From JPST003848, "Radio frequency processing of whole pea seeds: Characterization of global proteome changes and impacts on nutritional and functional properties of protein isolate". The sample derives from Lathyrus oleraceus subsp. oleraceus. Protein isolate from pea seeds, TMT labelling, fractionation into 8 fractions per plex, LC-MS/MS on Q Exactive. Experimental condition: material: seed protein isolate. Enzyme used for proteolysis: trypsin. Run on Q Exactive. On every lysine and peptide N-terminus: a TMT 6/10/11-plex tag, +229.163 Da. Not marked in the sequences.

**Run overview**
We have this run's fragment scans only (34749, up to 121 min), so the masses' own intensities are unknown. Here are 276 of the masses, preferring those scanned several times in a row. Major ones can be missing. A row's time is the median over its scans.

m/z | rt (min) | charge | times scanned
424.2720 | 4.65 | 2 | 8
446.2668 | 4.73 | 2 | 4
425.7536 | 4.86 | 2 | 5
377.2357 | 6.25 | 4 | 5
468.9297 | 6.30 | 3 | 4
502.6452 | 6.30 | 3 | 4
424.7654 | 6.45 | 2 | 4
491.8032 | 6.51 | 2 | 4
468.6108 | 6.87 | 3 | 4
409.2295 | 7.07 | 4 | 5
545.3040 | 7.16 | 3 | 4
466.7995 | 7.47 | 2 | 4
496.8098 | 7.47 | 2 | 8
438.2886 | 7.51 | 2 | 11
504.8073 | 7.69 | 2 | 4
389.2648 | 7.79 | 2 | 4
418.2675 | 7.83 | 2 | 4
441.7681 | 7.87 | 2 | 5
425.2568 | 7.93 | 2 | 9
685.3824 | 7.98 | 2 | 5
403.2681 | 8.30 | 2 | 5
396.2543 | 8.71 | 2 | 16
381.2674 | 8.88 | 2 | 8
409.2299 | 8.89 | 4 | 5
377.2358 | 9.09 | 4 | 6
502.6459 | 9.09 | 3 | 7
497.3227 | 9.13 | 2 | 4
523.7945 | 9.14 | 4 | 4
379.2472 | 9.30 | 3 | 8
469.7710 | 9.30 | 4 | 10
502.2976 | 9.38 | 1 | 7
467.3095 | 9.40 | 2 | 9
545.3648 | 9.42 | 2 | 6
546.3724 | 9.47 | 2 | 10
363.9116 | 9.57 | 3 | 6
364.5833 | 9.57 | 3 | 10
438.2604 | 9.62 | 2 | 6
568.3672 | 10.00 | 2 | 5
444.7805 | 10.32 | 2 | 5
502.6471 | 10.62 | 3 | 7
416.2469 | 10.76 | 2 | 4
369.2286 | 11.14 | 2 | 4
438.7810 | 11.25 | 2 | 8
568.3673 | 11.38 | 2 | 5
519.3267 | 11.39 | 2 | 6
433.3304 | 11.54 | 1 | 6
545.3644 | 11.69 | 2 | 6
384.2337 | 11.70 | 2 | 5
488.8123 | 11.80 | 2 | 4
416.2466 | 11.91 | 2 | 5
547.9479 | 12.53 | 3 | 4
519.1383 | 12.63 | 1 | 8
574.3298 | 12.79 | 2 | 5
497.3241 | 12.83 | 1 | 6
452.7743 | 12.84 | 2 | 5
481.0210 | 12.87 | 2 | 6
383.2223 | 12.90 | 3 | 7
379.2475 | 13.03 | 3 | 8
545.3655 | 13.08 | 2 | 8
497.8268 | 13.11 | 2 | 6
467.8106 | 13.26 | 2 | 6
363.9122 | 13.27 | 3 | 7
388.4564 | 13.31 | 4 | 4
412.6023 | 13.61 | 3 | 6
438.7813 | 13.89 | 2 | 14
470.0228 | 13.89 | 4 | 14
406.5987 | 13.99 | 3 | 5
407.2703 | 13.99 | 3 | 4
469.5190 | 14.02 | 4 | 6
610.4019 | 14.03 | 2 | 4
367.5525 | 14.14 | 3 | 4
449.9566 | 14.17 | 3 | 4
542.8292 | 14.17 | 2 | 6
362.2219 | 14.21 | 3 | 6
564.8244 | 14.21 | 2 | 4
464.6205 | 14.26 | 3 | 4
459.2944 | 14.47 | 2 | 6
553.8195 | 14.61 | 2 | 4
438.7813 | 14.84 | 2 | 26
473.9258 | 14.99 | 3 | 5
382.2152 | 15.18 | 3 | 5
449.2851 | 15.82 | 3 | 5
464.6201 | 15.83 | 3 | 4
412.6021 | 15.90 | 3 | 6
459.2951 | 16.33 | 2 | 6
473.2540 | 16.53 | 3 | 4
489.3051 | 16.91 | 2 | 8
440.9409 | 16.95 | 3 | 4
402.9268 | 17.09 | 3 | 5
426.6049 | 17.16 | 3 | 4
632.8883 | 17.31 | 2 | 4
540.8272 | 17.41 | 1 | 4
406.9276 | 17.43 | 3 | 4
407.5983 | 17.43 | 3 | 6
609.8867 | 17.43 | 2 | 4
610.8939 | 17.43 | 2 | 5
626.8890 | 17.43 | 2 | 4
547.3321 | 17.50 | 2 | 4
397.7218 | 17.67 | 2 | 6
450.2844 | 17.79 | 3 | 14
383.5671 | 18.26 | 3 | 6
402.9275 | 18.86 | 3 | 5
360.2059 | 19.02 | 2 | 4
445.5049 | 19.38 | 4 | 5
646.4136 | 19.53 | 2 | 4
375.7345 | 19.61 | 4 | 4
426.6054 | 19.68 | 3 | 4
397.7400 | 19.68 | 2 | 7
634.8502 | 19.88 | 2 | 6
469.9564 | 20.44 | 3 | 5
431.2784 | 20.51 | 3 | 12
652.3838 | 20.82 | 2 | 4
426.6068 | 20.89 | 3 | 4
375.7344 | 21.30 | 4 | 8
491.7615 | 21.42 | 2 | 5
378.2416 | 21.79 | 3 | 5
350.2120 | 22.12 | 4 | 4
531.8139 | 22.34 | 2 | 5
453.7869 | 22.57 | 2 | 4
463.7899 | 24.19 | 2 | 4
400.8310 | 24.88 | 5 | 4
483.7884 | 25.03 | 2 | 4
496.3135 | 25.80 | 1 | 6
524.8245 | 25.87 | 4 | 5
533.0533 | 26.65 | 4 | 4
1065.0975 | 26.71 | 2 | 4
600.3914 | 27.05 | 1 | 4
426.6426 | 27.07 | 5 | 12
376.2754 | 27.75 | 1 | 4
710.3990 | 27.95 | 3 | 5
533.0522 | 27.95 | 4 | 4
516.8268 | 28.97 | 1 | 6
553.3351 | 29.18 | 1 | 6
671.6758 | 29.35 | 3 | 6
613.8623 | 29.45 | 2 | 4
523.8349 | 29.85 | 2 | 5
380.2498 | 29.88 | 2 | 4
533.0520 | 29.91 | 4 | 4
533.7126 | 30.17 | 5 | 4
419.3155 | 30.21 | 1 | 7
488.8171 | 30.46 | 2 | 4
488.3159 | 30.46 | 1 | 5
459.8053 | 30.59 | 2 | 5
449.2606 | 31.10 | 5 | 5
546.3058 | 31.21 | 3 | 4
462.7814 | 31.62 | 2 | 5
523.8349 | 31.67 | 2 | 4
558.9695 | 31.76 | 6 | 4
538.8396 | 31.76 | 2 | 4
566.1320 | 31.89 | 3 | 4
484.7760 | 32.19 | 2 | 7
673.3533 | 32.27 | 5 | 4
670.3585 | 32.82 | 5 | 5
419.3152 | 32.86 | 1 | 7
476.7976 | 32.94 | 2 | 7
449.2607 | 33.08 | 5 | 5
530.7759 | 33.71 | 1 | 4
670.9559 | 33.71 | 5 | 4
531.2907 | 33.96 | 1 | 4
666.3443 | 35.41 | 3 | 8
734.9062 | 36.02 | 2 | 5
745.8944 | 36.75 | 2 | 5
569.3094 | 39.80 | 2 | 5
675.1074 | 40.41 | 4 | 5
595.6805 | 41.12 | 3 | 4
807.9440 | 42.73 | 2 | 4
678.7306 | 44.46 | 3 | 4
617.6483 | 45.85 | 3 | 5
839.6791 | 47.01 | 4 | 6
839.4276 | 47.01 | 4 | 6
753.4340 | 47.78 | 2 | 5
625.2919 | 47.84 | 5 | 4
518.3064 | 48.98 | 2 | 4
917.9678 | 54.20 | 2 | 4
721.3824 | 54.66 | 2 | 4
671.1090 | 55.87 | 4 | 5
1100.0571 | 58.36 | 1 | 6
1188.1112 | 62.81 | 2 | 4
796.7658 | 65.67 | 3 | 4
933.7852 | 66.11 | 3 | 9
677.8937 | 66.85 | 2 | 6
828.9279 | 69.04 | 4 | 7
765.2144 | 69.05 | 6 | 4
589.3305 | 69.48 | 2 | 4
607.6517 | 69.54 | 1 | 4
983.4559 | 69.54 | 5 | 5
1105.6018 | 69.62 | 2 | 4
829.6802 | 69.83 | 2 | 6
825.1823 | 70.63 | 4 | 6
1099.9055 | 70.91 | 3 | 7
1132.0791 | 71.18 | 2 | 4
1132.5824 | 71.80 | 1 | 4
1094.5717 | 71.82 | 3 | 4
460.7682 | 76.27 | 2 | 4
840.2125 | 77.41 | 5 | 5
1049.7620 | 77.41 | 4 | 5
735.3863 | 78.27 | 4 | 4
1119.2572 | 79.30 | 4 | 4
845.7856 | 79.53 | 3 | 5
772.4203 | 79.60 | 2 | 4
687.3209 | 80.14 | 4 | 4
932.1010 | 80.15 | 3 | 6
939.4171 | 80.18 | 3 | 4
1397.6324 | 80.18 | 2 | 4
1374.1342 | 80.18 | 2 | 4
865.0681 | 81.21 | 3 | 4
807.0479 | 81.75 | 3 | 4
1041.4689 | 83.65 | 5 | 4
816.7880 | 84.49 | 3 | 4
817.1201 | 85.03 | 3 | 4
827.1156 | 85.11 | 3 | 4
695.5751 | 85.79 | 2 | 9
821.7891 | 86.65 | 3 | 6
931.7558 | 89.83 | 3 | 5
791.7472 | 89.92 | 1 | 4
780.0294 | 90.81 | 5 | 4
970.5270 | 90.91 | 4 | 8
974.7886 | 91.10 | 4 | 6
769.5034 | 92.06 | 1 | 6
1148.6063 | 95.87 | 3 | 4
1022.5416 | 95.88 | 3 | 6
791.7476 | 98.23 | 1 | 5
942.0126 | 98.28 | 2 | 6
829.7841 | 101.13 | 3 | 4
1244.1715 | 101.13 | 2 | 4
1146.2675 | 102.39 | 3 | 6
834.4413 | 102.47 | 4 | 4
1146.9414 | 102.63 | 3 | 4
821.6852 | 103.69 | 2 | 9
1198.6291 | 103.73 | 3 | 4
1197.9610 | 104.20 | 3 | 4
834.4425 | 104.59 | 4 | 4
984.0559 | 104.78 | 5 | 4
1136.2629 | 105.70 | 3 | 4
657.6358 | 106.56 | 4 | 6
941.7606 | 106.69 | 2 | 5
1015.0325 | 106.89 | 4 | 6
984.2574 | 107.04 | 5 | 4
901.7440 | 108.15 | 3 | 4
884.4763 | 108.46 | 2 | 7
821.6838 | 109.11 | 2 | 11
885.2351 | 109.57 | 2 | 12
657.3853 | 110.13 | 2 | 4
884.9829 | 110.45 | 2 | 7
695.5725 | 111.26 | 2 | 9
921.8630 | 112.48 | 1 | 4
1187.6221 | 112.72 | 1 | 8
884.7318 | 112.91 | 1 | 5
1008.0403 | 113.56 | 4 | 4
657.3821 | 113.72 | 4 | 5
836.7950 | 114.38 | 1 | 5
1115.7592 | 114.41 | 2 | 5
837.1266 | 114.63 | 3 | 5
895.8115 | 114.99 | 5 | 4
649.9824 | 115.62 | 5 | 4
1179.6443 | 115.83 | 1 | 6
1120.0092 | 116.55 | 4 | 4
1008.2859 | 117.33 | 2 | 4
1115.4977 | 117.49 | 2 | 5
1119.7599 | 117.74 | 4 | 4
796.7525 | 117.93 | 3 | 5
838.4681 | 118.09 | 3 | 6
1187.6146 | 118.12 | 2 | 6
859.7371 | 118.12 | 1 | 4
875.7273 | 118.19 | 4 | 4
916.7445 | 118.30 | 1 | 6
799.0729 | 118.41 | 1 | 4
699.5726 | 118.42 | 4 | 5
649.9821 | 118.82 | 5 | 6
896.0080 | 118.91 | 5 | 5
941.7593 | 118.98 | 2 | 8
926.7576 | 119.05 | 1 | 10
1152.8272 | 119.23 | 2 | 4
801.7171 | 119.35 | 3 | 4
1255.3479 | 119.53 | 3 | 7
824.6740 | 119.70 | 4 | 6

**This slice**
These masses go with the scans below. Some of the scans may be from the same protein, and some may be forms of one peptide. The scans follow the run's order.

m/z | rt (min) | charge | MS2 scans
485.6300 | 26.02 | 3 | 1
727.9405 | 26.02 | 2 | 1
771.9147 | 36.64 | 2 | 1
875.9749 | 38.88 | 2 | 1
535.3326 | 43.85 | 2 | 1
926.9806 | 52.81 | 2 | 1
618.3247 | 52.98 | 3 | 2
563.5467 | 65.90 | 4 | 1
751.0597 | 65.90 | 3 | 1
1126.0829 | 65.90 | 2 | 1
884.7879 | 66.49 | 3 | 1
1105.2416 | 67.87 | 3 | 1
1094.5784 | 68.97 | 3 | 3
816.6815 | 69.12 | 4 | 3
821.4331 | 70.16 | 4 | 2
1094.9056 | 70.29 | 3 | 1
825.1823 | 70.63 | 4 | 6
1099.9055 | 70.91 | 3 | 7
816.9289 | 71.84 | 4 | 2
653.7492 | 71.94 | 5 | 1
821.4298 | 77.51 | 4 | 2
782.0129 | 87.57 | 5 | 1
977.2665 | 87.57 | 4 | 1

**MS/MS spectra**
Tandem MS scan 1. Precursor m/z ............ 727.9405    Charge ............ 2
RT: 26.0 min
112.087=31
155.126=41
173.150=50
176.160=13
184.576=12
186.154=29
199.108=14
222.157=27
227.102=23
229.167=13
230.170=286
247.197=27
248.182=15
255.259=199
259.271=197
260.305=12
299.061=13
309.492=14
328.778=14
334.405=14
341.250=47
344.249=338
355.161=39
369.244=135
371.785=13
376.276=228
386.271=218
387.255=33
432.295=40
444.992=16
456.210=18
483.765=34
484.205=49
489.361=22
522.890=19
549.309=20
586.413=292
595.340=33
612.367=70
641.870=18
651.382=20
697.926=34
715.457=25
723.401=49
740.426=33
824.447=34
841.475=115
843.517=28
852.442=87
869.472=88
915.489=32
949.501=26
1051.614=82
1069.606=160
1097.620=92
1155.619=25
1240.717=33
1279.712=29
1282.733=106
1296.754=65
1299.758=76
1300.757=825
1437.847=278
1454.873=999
Fragment assignments: 1454.873 -> precursor, 586.413 -> y3, 230.170 -> cleaved tag, 376.276 -> y1, 386.271 -> b1, 1069.606 -> y7, 841.475 -> a5, 869.472 -> b5, 852.442 -> b5-NH3, 612.367 -> b3, 723.401 -> b4-NH3, 484.205 -> int PEQE, 355.161 -> int PEQ, 483.765 -> b6++, 740.426 -> b4, 595.340 -> b3-NH3, 112.087 -> Imm-R-NH3, 843.517 -> y5, 949.501 -> b6-NH3, 715.457 -> y4, 489.361 -> y2
Assignment: RPEQEPIK, very strong

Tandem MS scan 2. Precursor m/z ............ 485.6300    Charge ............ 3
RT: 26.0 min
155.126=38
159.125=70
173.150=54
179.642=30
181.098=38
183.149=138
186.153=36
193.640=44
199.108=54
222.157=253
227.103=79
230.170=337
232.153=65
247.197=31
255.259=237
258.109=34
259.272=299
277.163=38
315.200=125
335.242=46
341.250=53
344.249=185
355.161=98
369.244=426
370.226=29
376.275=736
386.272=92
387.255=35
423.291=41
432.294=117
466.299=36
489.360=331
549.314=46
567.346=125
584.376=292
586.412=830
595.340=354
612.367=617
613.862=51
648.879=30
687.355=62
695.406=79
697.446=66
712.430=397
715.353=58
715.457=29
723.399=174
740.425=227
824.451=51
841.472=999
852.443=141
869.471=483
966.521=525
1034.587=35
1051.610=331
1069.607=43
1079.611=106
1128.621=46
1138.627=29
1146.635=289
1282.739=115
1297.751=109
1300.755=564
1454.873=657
The same neutral mass as scan 1, at another charge and at about the same time. Recurring here: scan 1's b3, b4, b5, y1, y2, y3, y4 and y7.
Fragment assignments: 841.472 -> a5, 586.412 -> y3, 376.275 -> y1, 1454.873 -> precursor, 612.367 -> b3, 966.521 -> b6, 869.471 -> b5, 712.430 -> a4, 595.340 -> b3-NH3, 230.170 -> cleaved tag, 1051.610 -> a7, 489.360 -> y2, 584.376 -> a3, 740.425 -> b4, 723.399 -> b4-NH3, 852.443 -> b5-NH3, 1079.611 -> b7, 355.161 -> int PEQ, 386.272 -> b1, 227.103 -> int PE, 697.446 -> y4-H2O, 199.108 -> int PE-CO, 193.640 -> b1++, 1069.607 -> y7, 466.299 -> b2-NH3, 258.109 -> int EQ, 715.457 -> y4
Assignment: RPEQEPIK, very strong

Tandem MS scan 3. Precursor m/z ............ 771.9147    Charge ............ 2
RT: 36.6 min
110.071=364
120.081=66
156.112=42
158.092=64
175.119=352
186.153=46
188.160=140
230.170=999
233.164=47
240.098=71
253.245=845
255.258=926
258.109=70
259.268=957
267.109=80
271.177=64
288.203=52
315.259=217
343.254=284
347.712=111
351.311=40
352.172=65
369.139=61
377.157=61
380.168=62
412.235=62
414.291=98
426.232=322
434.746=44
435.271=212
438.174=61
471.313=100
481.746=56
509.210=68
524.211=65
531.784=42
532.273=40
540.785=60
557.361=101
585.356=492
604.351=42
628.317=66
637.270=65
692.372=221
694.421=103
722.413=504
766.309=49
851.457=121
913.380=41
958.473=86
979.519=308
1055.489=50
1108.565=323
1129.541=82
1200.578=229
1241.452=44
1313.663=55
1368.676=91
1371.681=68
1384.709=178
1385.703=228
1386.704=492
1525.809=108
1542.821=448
Fragment assignments: 230.170 -> cleaved tag, 722.413 -> b5, 585.356 -> b4, 1542.821 -> precursor, 110.071 -> Imm-H, 175.119 -> y1, 1108.565 -> b8, 426.232 -> b6++, 979.519 -> b7, 343.254 -> b1, 1200.578 -> y10, 692.372 -> y5, 315.259 -> a1, 435.271 -> y3, 851.457 -> b6, 694.421 -> a5, 557.361 -> a4, 471.313 -> b3, 414.291 -> b2, 958.473 -> y7, 1129.541 -> y9, 509.210 -> int NHEQ, 120.081 -> Imm-F, 628.317 -> b9++, 524.211 -> int HEQE, 271.177 -> y2-NH3, 158.092 -> y1-NH3, 380.168 -> int AGNH, 438.174 -> int GNHE, 481.746 -> b7-NH3++, 288.203 -> y2, 1055.489 -> y8-NH3
Assignment: LAGNHEQEFLR, very strong

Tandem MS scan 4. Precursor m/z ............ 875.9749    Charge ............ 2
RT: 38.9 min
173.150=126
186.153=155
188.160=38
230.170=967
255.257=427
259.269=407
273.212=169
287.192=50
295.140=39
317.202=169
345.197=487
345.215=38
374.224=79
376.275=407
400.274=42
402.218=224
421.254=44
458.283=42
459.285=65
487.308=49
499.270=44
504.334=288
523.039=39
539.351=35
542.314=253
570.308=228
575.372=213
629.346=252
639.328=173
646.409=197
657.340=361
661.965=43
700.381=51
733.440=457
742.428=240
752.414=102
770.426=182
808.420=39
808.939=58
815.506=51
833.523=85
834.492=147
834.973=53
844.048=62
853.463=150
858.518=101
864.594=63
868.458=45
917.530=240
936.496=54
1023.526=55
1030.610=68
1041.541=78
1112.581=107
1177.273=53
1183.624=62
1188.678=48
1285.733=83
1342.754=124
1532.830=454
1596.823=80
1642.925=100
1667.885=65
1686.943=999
Fragment assignments: 230.170 -> cleaved tag, 345.197 -> b1, 733.440 -> y5, 376.275 -> y1, 657.340 -> b5, 504.334 -> y2, 542.314 -> a4, 629.346 -> a5, 742.428 -> a6, 917.530 -> y7-CH4SO, 570.308 -> b4, 402.218 -> b2, 575.372 -> y3, 646.409 -> y4, 770.426 -> b6, 639.328 -> b5-H2O, 317.202 -> a1, 853.463 -> b7-CH4SO, 834.492 -> y6, 1342.754 -> y12-CH4SO, 1112.581 -> b10-CH4SO, 752.414 -> b6-H2O, 1285.733 -> y11-CH4SO, 374.224 -> a2, 1041.541 -> b9-CH4SO, 1030.610 -> y8-CH4SO, 487.308 -> y2-NH3, 1188.678 -> y10-CH4SO, 499.270 -> b3
Assignment: DGPASLM(ox)TSAAQK, very strong

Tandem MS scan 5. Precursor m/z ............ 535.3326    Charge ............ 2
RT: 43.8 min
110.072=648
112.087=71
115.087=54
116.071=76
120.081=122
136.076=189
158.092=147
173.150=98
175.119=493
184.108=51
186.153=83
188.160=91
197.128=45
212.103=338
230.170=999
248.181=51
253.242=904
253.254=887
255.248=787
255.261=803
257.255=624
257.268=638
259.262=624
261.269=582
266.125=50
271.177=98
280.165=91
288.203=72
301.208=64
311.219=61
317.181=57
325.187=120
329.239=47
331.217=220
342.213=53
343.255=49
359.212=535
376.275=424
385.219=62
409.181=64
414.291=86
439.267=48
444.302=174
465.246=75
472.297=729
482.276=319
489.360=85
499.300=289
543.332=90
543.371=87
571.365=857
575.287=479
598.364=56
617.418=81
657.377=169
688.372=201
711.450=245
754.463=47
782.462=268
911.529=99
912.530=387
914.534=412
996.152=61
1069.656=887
Fragment assignments: 230.170 -> cleaved tag, 1069.656 -> precursor, 571.365 -> b3, 472.297 -> b2, 359.212 -> b1, 175.119 -> y1, 482.276 -> y4-NH3, 499.300 -> y4, 782.462 -> b5, 711.450 -> y6, 331.217 -> a1, 444.302 -> a2, 158.092 -> y1-NH3, 325.187 -> int PNI, 271.177 -> y2-NH3, 543.371 -> a3, 288.203 -> y2, 112.087 -> Imm-R-NH3, 385.219 -> y3-NH3, 598.364 -> y5, 754.463 -> a5
Assignment: EIVPNIR, weak or ELVPNLR, weak
The I/L forms fit the peaks equally well.

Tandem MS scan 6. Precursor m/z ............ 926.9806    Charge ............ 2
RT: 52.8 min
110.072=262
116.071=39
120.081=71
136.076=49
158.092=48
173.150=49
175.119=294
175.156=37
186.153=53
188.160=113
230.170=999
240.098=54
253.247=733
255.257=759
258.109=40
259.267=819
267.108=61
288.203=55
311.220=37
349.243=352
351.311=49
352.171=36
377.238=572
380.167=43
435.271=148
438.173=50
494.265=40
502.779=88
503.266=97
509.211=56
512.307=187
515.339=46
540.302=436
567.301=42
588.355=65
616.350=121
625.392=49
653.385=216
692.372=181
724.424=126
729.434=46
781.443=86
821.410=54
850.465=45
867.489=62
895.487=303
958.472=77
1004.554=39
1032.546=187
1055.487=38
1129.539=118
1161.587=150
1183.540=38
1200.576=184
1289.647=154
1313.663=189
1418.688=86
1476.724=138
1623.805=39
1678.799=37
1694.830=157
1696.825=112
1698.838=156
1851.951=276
Against scan 3, this peptide measures about 310.13 Da heavier. Shared peaks include that scan's y1, y2, y3, y5, y7, y9 and y10. Shifted by that mass: scan 3's b1 to 653.385 (b3 here), b2 to 724.424 (b4 here), b3 to 781.443 (b5 here), b4 to 895.487 (b6 here), b5 to 1032.546 (b7 here).
Fragment assignments: 230.170 -> cleaved tag, 377.238 -> b1, 540.302 -> b2, 349.243 -> a1, 895.487 -> b6, 175.119 -> y1, 110.072 -> Imm-H, 653.385 -> b3, 1313.663 -> y11, 1032.546 -> b7, 512.307 -> a2, 1200.576 -> y10, 692.372 -> y5, 1289.647 -> b9, 1161.587 -> b8, 435.271 -> y3, 1476.724 -> y12, 724.424 -> b4, 1129.539 -> y9, 781.443 -> b5, 1418.688 -> b10, 958.472 -> y7, 120.081 -> Imm-F, 867.489 -> a6, 267.108 -> int HE, 509.211 -> int NHEQ, 288.203 -> y2, 240.098 -> int EQ-H2O, 821.410 -> y6, 438.173 -> int GNHE, 625.392 -> a3, 136.076 -> Imm-Y, 158.092 -> y1-NH3, 380.167 -> int AGNH, 258.109 -> int EQ, 1004.554 -> a7, 1183.540 -> y10-NH3, 1055.487 -> y8-NH3
Assignment: FYLAGNHEQEFLR, very strong

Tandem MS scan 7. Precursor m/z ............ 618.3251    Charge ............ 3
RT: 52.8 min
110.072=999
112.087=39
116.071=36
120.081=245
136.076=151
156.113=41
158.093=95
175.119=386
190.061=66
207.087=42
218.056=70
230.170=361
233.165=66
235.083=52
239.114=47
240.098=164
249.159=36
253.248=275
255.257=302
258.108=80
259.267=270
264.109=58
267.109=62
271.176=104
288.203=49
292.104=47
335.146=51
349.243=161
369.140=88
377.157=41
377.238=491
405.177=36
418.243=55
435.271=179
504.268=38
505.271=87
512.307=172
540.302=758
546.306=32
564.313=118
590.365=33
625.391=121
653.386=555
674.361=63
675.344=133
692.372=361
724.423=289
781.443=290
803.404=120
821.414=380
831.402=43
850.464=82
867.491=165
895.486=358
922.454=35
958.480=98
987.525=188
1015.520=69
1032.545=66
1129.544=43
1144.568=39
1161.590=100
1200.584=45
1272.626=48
Same neutral mass as scan 6, in a different charge state and at about the same time. Shared peaks include that scan's y1, y2, y3, y5, y6, y7, y9 and y10.
Fragment assignments: 110.072 -> Imm-H, 540.302 -> b2, 653.386 -> b3, 377.238 -> b1, 175.119 -> y1, 821.414 -> y6, 230.170 -> cleaved tag, 692.372 -> y5, 895.486 -> b6, 781.443 -> b5, 724.423 -> b4, 120.081 -> Imm-F, 435.271 -> y3, 512.307 -> a2, 867.491 -> a6, 240.098 -> int EQ-H2O, 349.243 -> a1, 136.076 -> Imm-Y, 675.344 -> y5-NH3, 625.391 -> a3, 803.404 -> y6-H2O, 564.313 -> y4, 271.176 -> y2-NH3, 1161.590 -> b8, 958.480 -> y7, 158.093 -> y1-NH3, 258.108 -> int EQ, 1015.520 -> b7-NH3, 1032.545 -> b7, 674.361 -> y5-H2O, 267.109 -> int HE, 418.243 -> y3-NH3, 288.203 -> y2, 1272.626 -> b9-NH3, 239.114 -> int HE-CO, 1200.584 -> y10, 1129.544 -> y9, 1144.568 -> b8-NH3, 112.087 -> Imm-R-NH3, 405.177 -> int QEF, 546.306 -> y4-H2O
Assignment: FYLAGNHEQEFLR, very strong

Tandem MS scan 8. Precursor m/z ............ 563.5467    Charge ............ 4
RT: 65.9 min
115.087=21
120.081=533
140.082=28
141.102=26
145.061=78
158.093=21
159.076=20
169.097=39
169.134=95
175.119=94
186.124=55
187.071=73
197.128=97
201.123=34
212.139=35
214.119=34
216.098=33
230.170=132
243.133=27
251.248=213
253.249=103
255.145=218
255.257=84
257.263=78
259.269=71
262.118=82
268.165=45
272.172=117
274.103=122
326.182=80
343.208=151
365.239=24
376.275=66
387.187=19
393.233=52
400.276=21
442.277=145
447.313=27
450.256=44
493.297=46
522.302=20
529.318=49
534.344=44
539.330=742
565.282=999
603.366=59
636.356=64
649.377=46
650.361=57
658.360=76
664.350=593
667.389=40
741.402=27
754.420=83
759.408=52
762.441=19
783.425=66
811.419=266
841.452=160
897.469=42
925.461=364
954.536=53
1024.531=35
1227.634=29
Fragment assignments: 565.282 -> b3, 539.330 -> y5, 664.350 -> b4, 120.081 -> Imm-F, 925.461 -> b6, 811.419 -> b5, 255.145 -> y2-NH3, 841.452 -> y8, 343.208 -> y3, 442.277 -> y4, 230.170 -> cleaved tag, 274.103 -> int SGE, 272.172 -> y2, 197.128 -> int PV, 169.134 -> int PV-CO, 175.119 -> y1, 754.420 -> y7, 262.118 -> int FN, 326.182 -> y3-NH3, 145.061 -> int SG, 187.071 -> int GE, 783.425 -> a5, 636.356 -> a4, 650.361 -> y6-NH3, 186.124 -> int NV-CO, 954.536 -> y9, 393.233 -> b1, 268.165 -> int PVA, 450.256 -> b2, 897.469 -> a6, 667.389 -> y6, 169.097 -> int AP, 1024.531 -> b7, 214.119 -> int NV, 201.123 -> int LS, 216.098 -> int SQ, 1227.634 -> y12, 243.133 -> int EL, 141.102 -> int AP-CO, 365.239 -> a1, 158.093 -> y1-NH3, 522.302 -> y5-NH3, 159.076 -> int GE-CO, 387.187 -> int SGEL
Assignment: YGDVFNVSGELSSQPVAPR, very strong

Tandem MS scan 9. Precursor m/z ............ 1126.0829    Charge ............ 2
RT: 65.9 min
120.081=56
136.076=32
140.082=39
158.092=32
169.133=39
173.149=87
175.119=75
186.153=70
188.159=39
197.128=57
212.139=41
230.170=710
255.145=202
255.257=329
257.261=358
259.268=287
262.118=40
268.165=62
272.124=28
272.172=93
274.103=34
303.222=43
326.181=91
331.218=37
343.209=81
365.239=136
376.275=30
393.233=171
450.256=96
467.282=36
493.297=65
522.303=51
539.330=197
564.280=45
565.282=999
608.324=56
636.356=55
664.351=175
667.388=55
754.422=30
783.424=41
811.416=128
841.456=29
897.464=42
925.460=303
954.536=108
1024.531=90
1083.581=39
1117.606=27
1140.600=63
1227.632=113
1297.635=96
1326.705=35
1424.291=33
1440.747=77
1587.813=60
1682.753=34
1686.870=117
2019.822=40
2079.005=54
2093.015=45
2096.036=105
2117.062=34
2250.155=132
The same neutral mass as scan 8, at another charge and at about the same time. Recurring here: scan 8's y2, y3, y5, y6, y7, y8, y9 and y12.
Fragment assignments: 565.282 -> b3, 230.170 -> cleaved tag, 925.460 -> b6, 255.145 -> y2-NH3, 539.330 -> y5, 664.351 -> b4, 393.233 -> b1, 365.239 -> a1, 811.416 -> b5, 1686.870 -> y16, 1227.632 -> y12, 954.536 -> y9, 450.256 -> b2, 1297.635 -> b10, 272.172 -> y2, 326.181 -> y3-NH3, 1024.531 -> b7, 343.209 -> y3, 1440.747 -> y14, 175.119 -> y1, 1140.600 -> y11, 268.165 -> int PVA, 1587.813 -> y15, 197.128 -> int PV, 120.081 -> Imm-F, 636.356 -> a4, 667.388 -> y6, 522.303 -> y5-NH3, 897.464 -> a6, 783.424 -> a5, 262.118 -> int FN, 1083.581 -> y10, 169.133 -> int PV-CO, 1326.705 -> y13, 274.103 -> int SGE, 158.092 -> y1-NH3, 136.076 -> Imm-Y, 754.422 -> y7, 841.456 -> y8, 272.124 -> int GDV
Assignment: YGDVFNVSGELSSQPVAPR, very strong

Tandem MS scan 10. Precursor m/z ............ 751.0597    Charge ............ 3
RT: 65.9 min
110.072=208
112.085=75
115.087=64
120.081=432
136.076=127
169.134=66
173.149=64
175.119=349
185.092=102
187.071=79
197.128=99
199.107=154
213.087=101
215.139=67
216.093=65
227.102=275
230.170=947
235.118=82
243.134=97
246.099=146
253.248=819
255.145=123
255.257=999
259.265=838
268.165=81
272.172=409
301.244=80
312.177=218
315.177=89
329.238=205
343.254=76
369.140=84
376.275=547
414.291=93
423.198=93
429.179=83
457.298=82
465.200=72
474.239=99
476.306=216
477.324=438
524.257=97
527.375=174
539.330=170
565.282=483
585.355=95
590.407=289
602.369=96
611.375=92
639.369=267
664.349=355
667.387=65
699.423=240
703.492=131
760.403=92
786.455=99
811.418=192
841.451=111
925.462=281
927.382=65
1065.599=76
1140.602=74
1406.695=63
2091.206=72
The same neutral mass as scan 8, in a different charge state and at about the same time. The peaks in common include scan 8's b4, b5, b6, y1, y2, y5, y6 and y8.
Fragment assignments: 230.170 -> cleaved tag, 565.282 -> b3, 120.081 -> Imm-F, 272.172 -> y2, 664.349 -> b4, 175.119 -> y1, 925.462 -> b6, 811.418 -> b5, 539.330 -> y5, 136.076 -> Imm-Y, 255.145 -> y2-NH3, 841.451 -> y8, 268.165 -> int PVA, 1140.602 -> y11, 667.387 -> y6
Assignment: YGDVFNVSGELSSQPVAPR, very strong

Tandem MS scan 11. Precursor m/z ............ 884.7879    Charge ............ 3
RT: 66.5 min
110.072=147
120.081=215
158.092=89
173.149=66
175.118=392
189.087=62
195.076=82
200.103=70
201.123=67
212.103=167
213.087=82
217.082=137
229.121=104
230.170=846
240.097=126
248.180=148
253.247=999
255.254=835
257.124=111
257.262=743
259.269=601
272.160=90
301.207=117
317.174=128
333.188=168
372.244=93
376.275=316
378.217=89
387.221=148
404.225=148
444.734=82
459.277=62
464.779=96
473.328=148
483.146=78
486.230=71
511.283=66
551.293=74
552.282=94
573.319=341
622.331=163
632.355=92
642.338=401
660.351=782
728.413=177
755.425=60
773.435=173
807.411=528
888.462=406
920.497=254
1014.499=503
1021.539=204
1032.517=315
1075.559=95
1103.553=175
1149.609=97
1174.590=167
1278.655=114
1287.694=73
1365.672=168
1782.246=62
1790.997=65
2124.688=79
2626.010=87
Fragment assignments: 230.170 -> cleaved tag, 660.351 -> b5, 807.411 -> y8, 1014.499 -> b9-H2O, 888.462 -> b7, 642.338 -> b5-H2O, 175.118 -> y1, 573.319 -> b4, 1032.517 -> b9, 920.497 -> y9, 120.081 -> Imm-F, 1021.539 -> y10, 1103.553 -> b10, 773.435 -> b6, 333.188 -> y3, 1365.672 -> y13, 1174.590 -> b11, 622.331 -> y6, 404.225 -> y4, 217.082 -> int SE, 301.207 -> b1, 1278.655 -> y12, 257.124 -> int GQA, 1149.609 -> y11, 1075.559 -> a10, 372.244 -> b2, 632.355 -> a5, 272.160 -> int ALS, 158.092 -> y1-NH3, 551.293 -> y5, 200.103 -> int QA, 201.123 -> int SI, 459.277 -> b3, 189.087 -> int SE-CO, 755.425 -> b6-H2O
Assignment: AASNSIDSGAALSEQTLGQAFASAR, very strong

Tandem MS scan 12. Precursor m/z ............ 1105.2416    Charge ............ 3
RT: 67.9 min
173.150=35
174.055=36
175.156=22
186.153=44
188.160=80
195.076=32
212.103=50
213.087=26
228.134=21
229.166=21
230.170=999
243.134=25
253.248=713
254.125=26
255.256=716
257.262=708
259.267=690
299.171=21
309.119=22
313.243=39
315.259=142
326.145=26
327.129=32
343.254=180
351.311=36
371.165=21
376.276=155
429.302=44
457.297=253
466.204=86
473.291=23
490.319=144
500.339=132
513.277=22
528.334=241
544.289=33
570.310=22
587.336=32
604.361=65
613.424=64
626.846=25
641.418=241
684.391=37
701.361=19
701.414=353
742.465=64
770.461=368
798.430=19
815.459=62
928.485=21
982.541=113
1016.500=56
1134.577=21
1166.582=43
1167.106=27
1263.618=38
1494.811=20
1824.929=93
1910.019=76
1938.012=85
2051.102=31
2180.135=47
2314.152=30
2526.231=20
Fragment assignments: 230.170 -> cleaved tag, 770.461 -> b5, 701.414 -> y4, 457.297 -> b2, 528.334 -> b3, 641.418 -> b4, 343.254 -> b1, 376.276 -> y1, 490.319 -> y2, 315.259 -> a1, 500.339 -> a3, 982.541 -> b7, 1824.929 -> b15, 1938.012 -> b16, 1910.019 -> a16, 604.361 -> y3, 742.465 -> a5, 613.424 -> a4, 815.459 -> y5, 1016.500 -> y6-NH3, 2180.135 -> b18, 429.302 -> a2, 1166.582 -> y18++, 1263.618 -> y8, 684.391 -> y4-NH3, 327.129 -> int PDN, 587.336 -> y3-NH3, 2051.102 -> b17, 2314.152 -> y18-H2O, 326.145 -> int NPN, 626.846 -> b9++, 473.291 -> y2-NH3, 513.277 -> int NRIE, 228.134 -> int GGL, 1134.577 -> y7, 299.171 -> int NAL, 1494.811 -> b11, 2526.231 -> y20-H2O, 798.430 -> y5-NH3
Assignment: LNALEPDNRIESEGGLIETW(diox)NPNNK, strong

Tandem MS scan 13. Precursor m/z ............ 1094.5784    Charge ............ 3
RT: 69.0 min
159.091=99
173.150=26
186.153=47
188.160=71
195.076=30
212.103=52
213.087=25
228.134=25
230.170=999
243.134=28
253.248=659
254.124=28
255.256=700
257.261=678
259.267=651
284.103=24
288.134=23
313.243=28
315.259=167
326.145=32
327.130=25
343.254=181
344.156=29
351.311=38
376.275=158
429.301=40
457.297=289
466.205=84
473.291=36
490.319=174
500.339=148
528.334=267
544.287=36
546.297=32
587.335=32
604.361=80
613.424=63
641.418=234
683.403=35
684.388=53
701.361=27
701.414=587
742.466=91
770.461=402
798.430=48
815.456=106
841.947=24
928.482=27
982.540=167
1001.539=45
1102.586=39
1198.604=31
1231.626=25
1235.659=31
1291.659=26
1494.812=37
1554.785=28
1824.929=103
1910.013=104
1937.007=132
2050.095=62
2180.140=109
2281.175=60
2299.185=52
Relative to scan 12, the neutral mass is about 31.99 Da lighter. Recurring here: that scan's b11, b15, b18, y1, y2, y3, y4 and y5. Shifted by that mass: scan 12's y7 to 1102.586, y8 to 1231.626.
Fragment assignments: 230.170 -> cleaved tag, 701.414 -> y4, 770.461 -> b5, 457.297 -> b2, 528.334 -> b3, 641.418 -> b4, 343.254 -> b1, 490.319 -> y2, 982.540 -> b7, 315.259 -> a1, 376.275 -> y1, 500.339 -> a3, 2180.140 -> b18, 815.456 -> y5, 1824.929 -> b15, 159.091 -> Imm-W, 742.466 -> a5, 604.361 -> y3, 613.424 -> a4, 2281.175 -> b19, 684.388 -> y4-NH3, 212.103 -> int NP, 798.430 -> y5-NH3, 1001.539 -> y6, 429.301 -> a2, 1102.586 -> y7, 1494.812 -> b11, 473.291 -> y2-NH3, 683.403 -> y4-H2O, 326.145 -> int NPN, 587.335 -> y3-NH3, 1235.659 -> b9-NH3, 243.134 -> int LE, 327.130 -> int PDN, 1231.626 -> y8, 213.087 -> int PD, 228.134 -> int GGL, 288.134 -> int TW
Assignment: LNALEPDNRIESEGGLIETWNPNNK, very strong

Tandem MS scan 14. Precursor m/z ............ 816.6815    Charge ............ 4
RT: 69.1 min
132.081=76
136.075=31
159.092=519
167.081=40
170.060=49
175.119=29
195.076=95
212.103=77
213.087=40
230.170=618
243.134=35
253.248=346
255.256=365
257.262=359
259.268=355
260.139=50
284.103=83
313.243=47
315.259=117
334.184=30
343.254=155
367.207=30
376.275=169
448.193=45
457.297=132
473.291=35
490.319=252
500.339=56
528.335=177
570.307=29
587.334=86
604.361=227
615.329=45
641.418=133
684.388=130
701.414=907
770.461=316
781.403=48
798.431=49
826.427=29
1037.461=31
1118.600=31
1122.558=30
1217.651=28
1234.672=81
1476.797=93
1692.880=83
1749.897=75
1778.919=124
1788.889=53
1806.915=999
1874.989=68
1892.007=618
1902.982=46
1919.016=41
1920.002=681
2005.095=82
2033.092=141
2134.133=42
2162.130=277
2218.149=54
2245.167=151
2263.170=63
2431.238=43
Relative to scan 13, this peptide measures about 18.02 Da lighter. Shared peaks include that scan's b2, b3, b4, b5, y1, y2, y3 and y4. Shifted by that mass: scan 13's b11 to 1476.797, b15 to 1806.915, b18 to 2162.130, b19 to 2263.170.
Fragment assignments: 1806.915 -> b15, 701.414 -> y4, 1920.002 -> b16, 230.170 -> cleaved tag, 1892.007 -> a16, 159.092 -> Imm-W, 770.461 -> b5, 2162.130 -> b18, 490.319 -> y2, 604.361 -> y3, 528.335 -> b3, 376.275 -> y1, 343.254 -> b1, 2245.167 -> b19-H2O, 2033.092 -> b17, 641.418 -> b4, 457.297 -> b2, 684.388 -> y4-NH3, 1778.919 -> a15, 315.259 -> a1, 195.076 -> int PD(-h2o), 1476.797 -> b11, 587.334 -> y3-NH3, 1692.880 -> b13, 2005.095 -> a17, 1234.672 -> b9, 212.103 -> int NP, 1749.897 -> b14, 2263.170 -> b19, 500.339 -> a3, 798.431 -> y5-NH3, 1902.982 -> b16-NH3, 2431.238 -> b20-H2O, 2134.133 -> a18, 167.081 -> int PD(-h2o)-CO, 243.134 -> int LE, 473.291 -> y2-NH3, 1217.651 -> b9-NH3
Assignment: LNALEPD(-h2o)NRIESEGGLIETWNPNNK, strong

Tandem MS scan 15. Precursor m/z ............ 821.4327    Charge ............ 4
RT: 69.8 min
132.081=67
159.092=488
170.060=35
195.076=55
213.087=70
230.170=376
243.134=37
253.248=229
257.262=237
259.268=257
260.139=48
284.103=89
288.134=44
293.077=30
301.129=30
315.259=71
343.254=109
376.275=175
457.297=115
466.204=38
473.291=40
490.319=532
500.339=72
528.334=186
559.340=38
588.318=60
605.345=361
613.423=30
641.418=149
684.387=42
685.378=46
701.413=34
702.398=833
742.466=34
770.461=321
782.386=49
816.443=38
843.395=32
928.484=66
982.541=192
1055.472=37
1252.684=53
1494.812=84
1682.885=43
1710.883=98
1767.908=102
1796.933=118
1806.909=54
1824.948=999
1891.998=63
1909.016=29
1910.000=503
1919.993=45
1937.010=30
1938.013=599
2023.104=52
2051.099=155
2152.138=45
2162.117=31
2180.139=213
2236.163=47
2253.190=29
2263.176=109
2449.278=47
Against scan 13, this peptide measures about 0.99 Da heavier. The peaks in common include that scan's b3, b4, b5, b7, b11, b18, y1 and y2. Moved by the same mass: that scan's y3 to 605.345, y4 to 702.398, y5 to 816.443.
Fragment assignments: 702.398 -> y4, 1938.013 -> b16, 490.319 -> y2, 159.092 -> Imm-W, 230.170 -> cleaved tag, 605.345 -> y3, 770.461 -> b5, 2180.139 -> b18, 982.541 -> b7, 528.334 -> b3, 376.275 -> y1, 2051.099 -> b17, 641.418 -> b4, 457.297 -> b2, 2263.176 -> b19-H2O, 343.254 -> b1, 1767.908 -> b14, 1710.883 -> b13, 1494.812 -> b11, 500.339 -> a3, 315.259 -> a1, 213.087 -> int PD, 588.318 -> y3-NH3, 1806.909 -> b15-H2O, 1252.684 -> b9, 2023.104 -> a17, 260.139 -> int TW-CO, 685.378 -> y4-NH3, 2152.138 -> a18, 1919.993 -> b16-H2O, 288.134 -> int TW, 1682.885 -> a13, 684.387 -> y4-H2O, 473.291 -> y2-NH3, 816.443 -> y5, 243.134 -> int LE, 742.466 -> a5, 2162.117 -> b18-H2O, 613.423 -> a4, 301.129 -> int WN
Assignment: LNALEPDNRIESEGGLIETWNPN(deam)NK, very strong

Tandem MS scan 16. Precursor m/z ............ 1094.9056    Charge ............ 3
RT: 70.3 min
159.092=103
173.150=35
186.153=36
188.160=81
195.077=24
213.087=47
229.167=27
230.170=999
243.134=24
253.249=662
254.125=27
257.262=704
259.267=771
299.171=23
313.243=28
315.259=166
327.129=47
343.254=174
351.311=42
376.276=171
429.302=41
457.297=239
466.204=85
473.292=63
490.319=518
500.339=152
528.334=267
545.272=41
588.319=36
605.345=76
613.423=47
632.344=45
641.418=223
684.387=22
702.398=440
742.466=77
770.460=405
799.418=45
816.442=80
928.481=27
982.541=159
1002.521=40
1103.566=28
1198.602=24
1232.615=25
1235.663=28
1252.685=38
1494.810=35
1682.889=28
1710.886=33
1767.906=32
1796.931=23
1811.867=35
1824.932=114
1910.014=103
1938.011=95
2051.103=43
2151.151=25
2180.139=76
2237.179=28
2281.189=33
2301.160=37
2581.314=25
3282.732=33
The same neutral mass as scan 15, at another charge and at about the same time. Recurring here: that scan's b16, b17, b18, y1, y2, y3, y4 and y5.
Fragment assignments: 230.170 -> cleaved tag, 490.319 -> y2, 702.398 -> y4, 770.460 -> b5, 528.334 -> b3, 457.297 -> b2, 641.418 -> b4, 343.254 -> b1, 376.276 -> y1, 315.259 -> a1, 982.541 -> b7, 500.339 -> a3, 1824.932 -> b15, 1910.014 -> a16, 159.092 -> Imm-W, 1938.011 -> b16, 816.442 -> y5, 742.466 -> a5, 2180.139 -> b18, 605.345 -> y3, 473.292 -> y2-NH3, 327.129 -> int PDN, 213.087 -> int PD, 613.423 -> a4, 799.418 -> y5-NH3, 2051.103 -> b17, 429.302 -> a2, 1002.521 -> y6, 1252.685 -> b9, 2301.160 -> y18, 588.319 -> y3-NH3, 1494.810 -> b11, 1710.886 -> b13, 2281.189 -> b19, 1767.906 -> b14, 1103.566 -> y7, 1235.663 -> b9-NH3, 1682.889 -> a13, 1232.615 -> y8, 2581.314 -> b21, 243.134 -> int LE, 1796.931 -> a15, 299.171 -> int NAL, 684.387 -> y4-H2O
Assignment: LNALEPDNRIESEGGLIETWNPN(deam)NK, very strong

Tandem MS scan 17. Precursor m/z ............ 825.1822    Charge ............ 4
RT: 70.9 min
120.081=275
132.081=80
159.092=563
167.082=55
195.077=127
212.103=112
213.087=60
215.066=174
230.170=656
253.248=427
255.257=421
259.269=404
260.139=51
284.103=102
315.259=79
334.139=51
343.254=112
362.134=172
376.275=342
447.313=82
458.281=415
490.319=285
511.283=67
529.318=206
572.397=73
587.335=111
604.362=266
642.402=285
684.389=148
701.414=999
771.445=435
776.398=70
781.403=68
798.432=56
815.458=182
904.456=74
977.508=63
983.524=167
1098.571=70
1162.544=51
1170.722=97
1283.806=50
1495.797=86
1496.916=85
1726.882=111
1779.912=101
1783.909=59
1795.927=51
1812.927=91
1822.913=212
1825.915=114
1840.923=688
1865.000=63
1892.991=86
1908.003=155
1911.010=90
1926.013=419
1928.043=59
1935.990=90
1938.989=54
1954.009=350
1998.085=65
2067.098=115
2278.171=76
Relative to scan 13, this peptide measures about 15.99 Da heavier. Shared peaks include scan 13's b1, y1, y2, y3, y4 and y5. Moved by the same mass: scan 13's b15 to 1840.923.
Fragment assignments: 701.414 -> y4, 1840.923 -> b15, 230.170 -> cleaved tag, 159.092 -> Imm-W, 1926.013 -> a16, 1954.009 -> b16, 376.275 -> y1, 490.319 -> y2, 604.362 -> y3, 1822.913 -> b15-H2O, 815.458 -> y5, 684.389 -> y4-NH3, 2067.098 -> b17, 343.254 -> b1, 212.103 -> int NP, 587.335 -> y3-NH3, 1726.882 -> b13, 1812.927 -> a15, 1935.990 -> b16-H2O, 315.259 -> a1, 1098.571 -> b18++, 977.508 -> b16++, 1783.909 -> b14, 798.432 -> y5-NH3
Assignment: LNALEP(ox)DNRIESEGGLIETWNPNNK, weak

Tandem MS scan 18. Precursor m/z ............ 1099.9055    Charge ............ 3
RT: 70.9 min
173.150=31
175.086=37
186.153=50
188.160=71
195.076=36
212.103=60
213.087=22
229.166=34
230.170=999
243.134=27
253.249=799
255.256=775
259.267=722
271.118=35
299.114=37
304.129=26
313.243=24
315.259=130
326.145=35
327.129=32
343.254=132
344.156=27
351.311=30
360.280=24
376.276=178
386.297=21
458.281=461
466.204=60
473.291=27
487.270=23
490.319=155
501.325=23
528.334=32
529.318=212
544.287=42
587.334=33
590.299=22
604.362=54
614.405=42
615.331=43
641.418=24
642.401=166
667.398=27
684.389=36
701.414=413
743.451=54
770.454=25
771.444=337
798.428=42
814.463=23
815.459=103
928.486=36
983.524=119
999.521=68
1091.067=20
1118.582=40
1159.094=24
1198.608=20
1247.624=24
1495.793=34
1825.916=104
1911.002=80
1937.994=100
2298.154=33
Against scan 13, this peptide measures about 15.98 Da heavier. Recurring here: scan 13's b3, b4, b5, y1, y2, y3, y4 and y5. Shifted by that mass: that scan's y7 to 1118.582, y8 to 1247.624.
Fragment assignments: 230.170 -> cleaved tag, 701.414 -> y4, 376.276 -> y1, 490.319 -> y2, 343.254 -> b1, 315.259 -> a1, 815.459 -> y5, 604.362 -> y3, 798.428 -> y5-NH3, 1118.582 -> y7, 684.389 -> y4-NH3, 326.145 -> int NPN, 2298.154 -> y18-H2O, 587.334 -> y3-NH3, 327.129 -> int PDN, 528.334 -> b3, 473.291 -> y2-NH3, 770.454 -> b5, 641.418 -> b4, 1247.624 -> y8
Assignment: LNALEPDNRIESEGGLIETW(ox)NPNNK, moderate

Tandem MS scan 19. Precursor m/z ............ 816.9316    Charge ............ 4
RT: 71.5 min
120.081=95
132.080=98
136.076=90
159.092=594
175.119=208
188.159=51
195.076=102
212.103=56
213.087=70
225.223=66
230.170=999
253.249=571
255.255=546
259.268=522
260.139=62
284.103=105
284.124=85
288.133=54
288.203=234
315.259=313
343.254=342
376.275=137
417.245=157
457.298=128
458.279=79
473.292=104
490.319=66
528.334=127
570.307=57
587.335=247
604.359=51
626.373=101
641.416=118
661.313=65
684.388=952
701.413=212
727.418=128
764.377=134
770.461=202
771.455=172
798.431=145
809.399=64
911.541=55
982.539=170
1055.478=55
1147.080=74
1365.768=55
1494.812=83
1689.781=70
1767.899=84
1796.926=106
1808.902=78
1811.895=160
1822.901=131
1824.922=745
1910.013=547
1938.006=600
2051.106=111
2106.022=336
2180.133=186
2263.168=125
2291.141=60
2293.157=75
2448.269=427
Fragment assignments: 230.170 -> cleaved tag, 684.388 -> y4-NH3, 1824.922 -> b15, 1938.006 -> b16, 159.092 -> Imm-W, 1910.013 -> a16, 343.254 -> b1, 315.259 -> a1, 587.335 -> y3-NH3, 701.413 -> y4, 770.461 -> b5, 2180.133 -> b18, 982.539 -> b7, 798.431 -> y5, 376.275 -> y1, 457.298 -> b2, 528.334 -> b3, 2263.168 -> b19-H2O, 641.416 -> b4, 2051.106 -> b17, 1796.926 -> a15, 284.103 -> int WN(-nh3), 473.292 -> y2-NH3, 195.076 -> int N(-nh3)P, 1767.899 -> b14, 1494.812 -> b11, 213.087 -> int PD, 490.319 -> y2, 260.139 -> int TW-CO, 212.103 -> int PN, 1365.768 -> b10, 288.133 -> int TW, 604.359 -> y3
Assignment: LNALEPDNRIESEGGLIETWN(-nh3)PNNK, weak or LNALEPDNRIESEGGLIETWNPN(-nh3)NK, very weak
Positional isomers that this scan does not fully resolve.

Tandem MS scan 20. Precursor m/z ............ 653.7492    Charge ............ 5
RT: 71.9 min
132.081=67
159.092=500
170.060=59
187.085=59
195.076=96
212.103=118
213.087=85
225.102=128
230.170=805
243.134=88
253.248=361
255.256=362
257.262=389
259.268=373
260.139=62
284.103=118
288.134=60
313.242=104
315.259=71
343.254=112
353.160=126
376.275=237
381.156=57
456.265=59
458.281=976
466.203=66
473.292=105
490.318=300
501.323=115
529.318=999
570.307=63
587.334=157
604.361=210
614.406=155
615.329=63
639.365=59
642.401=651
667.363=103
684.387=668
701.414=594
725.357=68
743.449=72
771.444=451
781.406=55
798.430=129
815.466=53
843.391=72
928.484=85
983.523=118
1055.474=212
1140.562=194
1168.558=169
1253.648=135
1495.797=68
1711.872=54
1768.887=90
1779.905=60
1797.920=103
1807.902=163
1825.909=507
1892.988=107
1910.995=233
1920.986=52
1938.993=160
Fragment assignments: 230.170 -> cleaved tag, 684.387 -> y4-NH3, 701.414 -> y4, 159.092 -> Imm-W, 490.318 -> y2, 376.275 -> y1, 604.361 -> y3, 1807.902 -> b15, 587.334 -> y3-NH3, 798.430 -> y5-NH3, 343.254 -> b1, 1892.988 -> a16, 473.292 -> y2-NH3, 315.259 -> a1, 725.357 -> int PDNRIE, 1779.905 -> a15, 1920.986 -> b16
Assignment: LN(-nh3)ALEPDNRIESEGGLIETWNPNNK, very weak or LNALEPDN(-nh3)RIESEGGLIETWNPNNK, very weak or LNALEPDNRIESEGGLIETWN(-nh3)PNNK, very weak
Positional isomers that this scan does not fully resolve.

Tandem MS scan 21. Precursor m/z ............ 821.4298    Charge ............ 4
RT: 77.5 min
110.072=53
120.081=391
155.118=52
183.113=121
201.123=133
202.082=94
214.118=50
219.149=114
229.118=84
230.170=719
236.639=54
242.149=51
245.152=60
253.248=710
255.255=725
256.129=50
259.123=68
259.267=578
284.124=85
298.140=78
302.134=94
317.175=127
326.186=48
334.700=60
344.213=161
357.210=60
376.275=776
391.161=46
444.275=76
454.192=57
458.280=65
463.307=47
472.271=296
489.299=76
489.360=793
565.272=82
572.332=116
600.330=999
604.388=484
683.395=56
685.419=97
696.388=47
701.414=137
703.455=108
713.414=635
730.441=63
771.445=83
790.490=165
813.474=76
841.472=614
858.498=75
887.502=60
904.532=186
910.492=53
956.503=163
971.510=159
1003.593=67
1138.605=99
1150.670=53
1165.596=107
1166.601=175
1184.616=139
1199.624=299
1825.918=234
Fragment assignments: 376.275 -> y1, 230.170 -> cleaved tag, 1825.918 -> b15, 701.414 -> y4, 771.445 -> b5, 458.280 -> b2
Assignment: LN(deam)ALEPDNRIESEGGLIETWNPNNK, weak

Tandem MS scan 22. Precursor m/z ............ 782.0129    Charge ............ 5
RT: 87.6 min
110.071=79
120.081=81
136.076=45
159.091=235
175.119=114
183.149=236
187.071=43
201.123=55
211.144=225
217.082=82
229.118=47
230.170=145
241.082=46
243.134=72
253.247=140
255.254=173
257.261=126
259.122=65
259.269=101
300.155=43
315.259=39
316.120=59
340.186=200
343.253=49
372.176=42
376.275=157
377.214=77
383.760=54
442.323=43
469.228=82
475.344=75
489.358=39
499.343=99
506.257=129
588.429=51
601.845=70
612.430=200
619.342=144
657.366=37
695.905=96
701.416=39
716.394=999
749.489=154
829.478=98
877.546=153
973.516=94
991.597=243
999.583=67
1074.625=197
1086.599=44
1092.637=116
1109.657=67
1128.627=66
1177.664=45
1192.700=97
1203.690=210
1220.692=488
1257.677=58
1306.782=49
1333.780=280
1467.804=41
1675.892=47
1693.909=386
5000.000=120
Fragment assignments: 716.394 -> y6, 1220.692 -> b9, 1693.909 -> b14, 1333.780 -> b10, 991.597 -> b7, 183.149 -> int PL-CO, 159.091 -> Imm-W, 211.144 -> int PL, 340.186 -> int EPL, 612.430 -> b4, 1074.625 -> b8-H2O, 749.489 -> b5, 877.546 -> b6, 230.170 -> cleaved tag, 619.342 -> y5, 506.257 -> y4, 1092.637 -> b8, 175.119 -> y1, 499.343 -> b3, 829.478 -> y7, 1192.700 -> a9, 695.905 -> b11++, 217.082 -> int TD, 469.228 -> int EPLE, 110.071 -> Imm-H, 377.214 -> y3, 243.134 -> int LE, 601.845 -> b9-H2O++, 999.583 -> y9, 1128.627 -> y10, 1257.677 -> y11, 201.123 -> int DI-CO, 343.253 -> b1, 229.118 -> int DI, 1675.892 -> b14-H2O, 187.071 -> int EG, 442.323 -> b2, 300.155 -> int EGL, 372.176 -> int LEE, 1467.804 -> y13, 315.259 -> a1
Assignment: IVGLHQNTQIGSTDITDTWEPLEEGLLPLETTR, very strong

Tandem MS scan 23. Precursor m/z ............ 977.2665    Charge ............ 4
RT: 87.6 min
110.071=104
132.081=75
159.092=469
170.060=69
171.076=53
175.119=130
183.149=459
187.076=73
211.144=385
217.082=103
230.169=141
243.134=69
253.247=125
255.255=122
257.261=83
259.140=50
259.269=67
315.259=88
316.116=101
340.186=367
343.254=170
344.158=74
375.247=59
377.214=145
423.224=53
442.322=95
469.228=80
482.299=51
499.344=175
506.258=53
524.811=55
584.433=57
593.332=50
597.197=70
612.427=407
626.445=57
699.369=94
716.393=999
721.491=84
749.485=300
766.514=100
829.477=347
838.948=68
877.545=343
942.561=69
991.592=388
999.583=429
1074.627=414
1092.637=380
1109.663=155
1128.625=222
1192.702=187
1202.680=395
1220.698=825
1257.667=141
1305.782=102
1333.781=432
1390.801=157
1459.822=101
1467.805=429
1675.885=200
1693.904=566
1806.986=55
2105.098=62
The same neutral mass as scan 22, at another charge and at about the same time. Shared peaks include scan 22's y3, y4, y6, y7, y9, y10, y11 and y13.
Fragment assignments: 716.393 -> y6, 1220.698 -> b9, 1693.904 -> b14, 159.092 -> Imm-W, 183.149 -> int PL-CO, 1333.781 -> b10, 999.583 -> y9, 1467.805 -> y13, 1074.627 -> b8-H2O, 612.427 -> b4, 1202.680 -> b9-H2O, 991.592 -> b7, 211.144 -> int PL, 1092.637 -> b8, 340.186 -> int EPL, 829.477 -> y7, 877.545 -> b6, 749.485 -> b5, 1128.625 -> y10, 1675.885 -> b14-H2O, 1192.702 -> a9, 499.344 -> b3, 343.254 -> b1, 1390.801 -> b11, 377.214 -> y3, 230.169 -> cleaved tag, 1257.667 -> y11, 175.119 -> y1, 110.071 -> Imm-H, 217.082 -> int TD, 1305.782 -> a10, 316.116 -> int EEG, 1459.822 -> b12-H2O, 442.322 -> b2, 699.369 -> y6-NH3, 315.259 -> a1, 721.491 -> a5, 469.228 -> int EPLE, 344.158 -> int QNT, 243.134 -> int LE, 942.561 -> y8, 838.948 -> b14-NH3++, 375.247 -> b5++, 584.433 -> a4, 1806.986 -> b15, 506.258 -> y4, 259.140 -> y2-NH3
Assignment: IVGLHQNTQIGSTDITDTWEPLEEGLLPLETTR, very strong

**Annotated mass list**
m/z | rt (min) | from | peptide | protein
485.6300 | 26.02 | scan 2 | RPEQEPIK | SMP domain-containing protein (A0A9D4X228) (or a close relative)
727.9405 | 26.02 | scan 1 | RPEQEPIK | SMP domain-containing protein (A0A9D4X228) (or a close relative)
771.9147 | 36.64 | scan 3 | LAGNHEQEFLR | LEGA2
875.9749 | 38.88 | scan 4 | DGPASLM(ox)TSAAQK | SMP domain-containing protein (A0A9D4X228)
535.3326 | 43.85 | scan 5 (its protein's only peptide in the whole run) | EIVPNIR (I or L uncertain) | E3 ubiquitin-protein ligase rglg2 (A0A9D5GW78) (rests on one peptide)
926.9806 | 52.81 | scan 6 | FYLAGNHEQEFLR | LEGA2
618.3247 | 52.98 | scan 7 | FYLAGNHEQEFLR | LEGA2
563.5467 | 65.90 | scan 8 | YGDVFNVSGELSSQPVAPR | SMP domain-containing protein (A0A9D4X228)
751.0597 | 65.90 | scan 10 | YGDVFNVSGELSSQPVAPR | SMP domain-containing protein (A0A9D4X228)
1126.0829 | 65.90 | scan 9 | YGDVFNVSGELSSQPVAPR | SMP domain-containing protein (A0A9D4X228)
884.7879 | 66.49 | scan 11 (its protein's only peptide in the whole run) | AASNSIDSGAALSEQTLGQAFASAR | Coatomer subunit zeta (A0A9D5BNV5) (rests on one peptide)
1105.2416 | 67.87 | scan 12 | LNALEPDNRIESEGGLIETW(diox)NPNNK | LEGA2
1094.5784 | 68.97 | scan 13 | LNALEPDNRIESEGGLIETWNPNNK | LEGA2
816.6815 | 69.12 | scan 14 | LNALEPD(-h2o)NRIESEGGLIETWNPNNK | LEGA2
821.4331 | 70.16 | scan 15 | LNALEPDNRIESEGGLIETWNPN(deam)NK | LEGA2
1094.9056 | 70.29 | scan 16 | LNALEPDNRIESEGGLIETWNPN(deam)NK | LEGA2
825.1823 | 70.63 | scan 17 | LNALEP(ox)DNRIESEGGLIETWNPNNK (uncertain) | LEGA2, if the peptide is right
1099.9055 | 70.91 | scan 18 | LNALEPDNRIESEGGLIETW(ox)NPNNK (uncertain) | LEGA2, if the peptide is right
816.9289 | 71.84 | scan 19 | LNALEPDNRIESEGGLIETWN(-nh3)PNNK (only a guess) | LEGA2, if the peptide is right
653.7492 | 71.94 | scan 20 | LN(-nh3)ALEPDNRIESEGGLIETWNPNNK (only a guess) | LEGA2, if the peptide is right
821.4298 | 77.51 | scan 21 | LN(deam)ALEPDNRIESEGGLIETWNPNNK (only a guess) | LEGA2, if the peptide is right
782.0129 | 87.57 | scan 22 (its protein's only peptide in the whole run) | IVGLHQNTQIGSTDITDTWEPLEEGLLPLETTR | DNA/RNA-binding protein Alba-like domain-containing protein (A0A9D5AGX4) (rests on one peptide)
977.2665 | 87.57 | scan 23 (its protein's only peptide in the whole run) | IVGLHQNTQIGSTDITDTWEPLEEGLLPLETTR | DNA/RNA-binding protein Alba-like domain-containing protein (A0A9D5AGX4) (rests on one peptide)

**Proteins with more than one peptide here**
- Scans 1, 2, 4, 8, 9 and 10: 3 peptides of SMP domain-containing protein (KIW84_056655, A0A9D4X228). These scans cover residues 8-34 and 53-65 of its 125 residues. 1 of the peptides could also come from a close relative.
- Scans 3, 6, 7, 12, 13, 14, 15 and 16: 3 peptides of Legumin A2 (LEGA2, P15838). These scans cover residues 37-61 and 182-194 of its 520 residues. Scans 17, 18, 19, 20 and 21 may belong here too.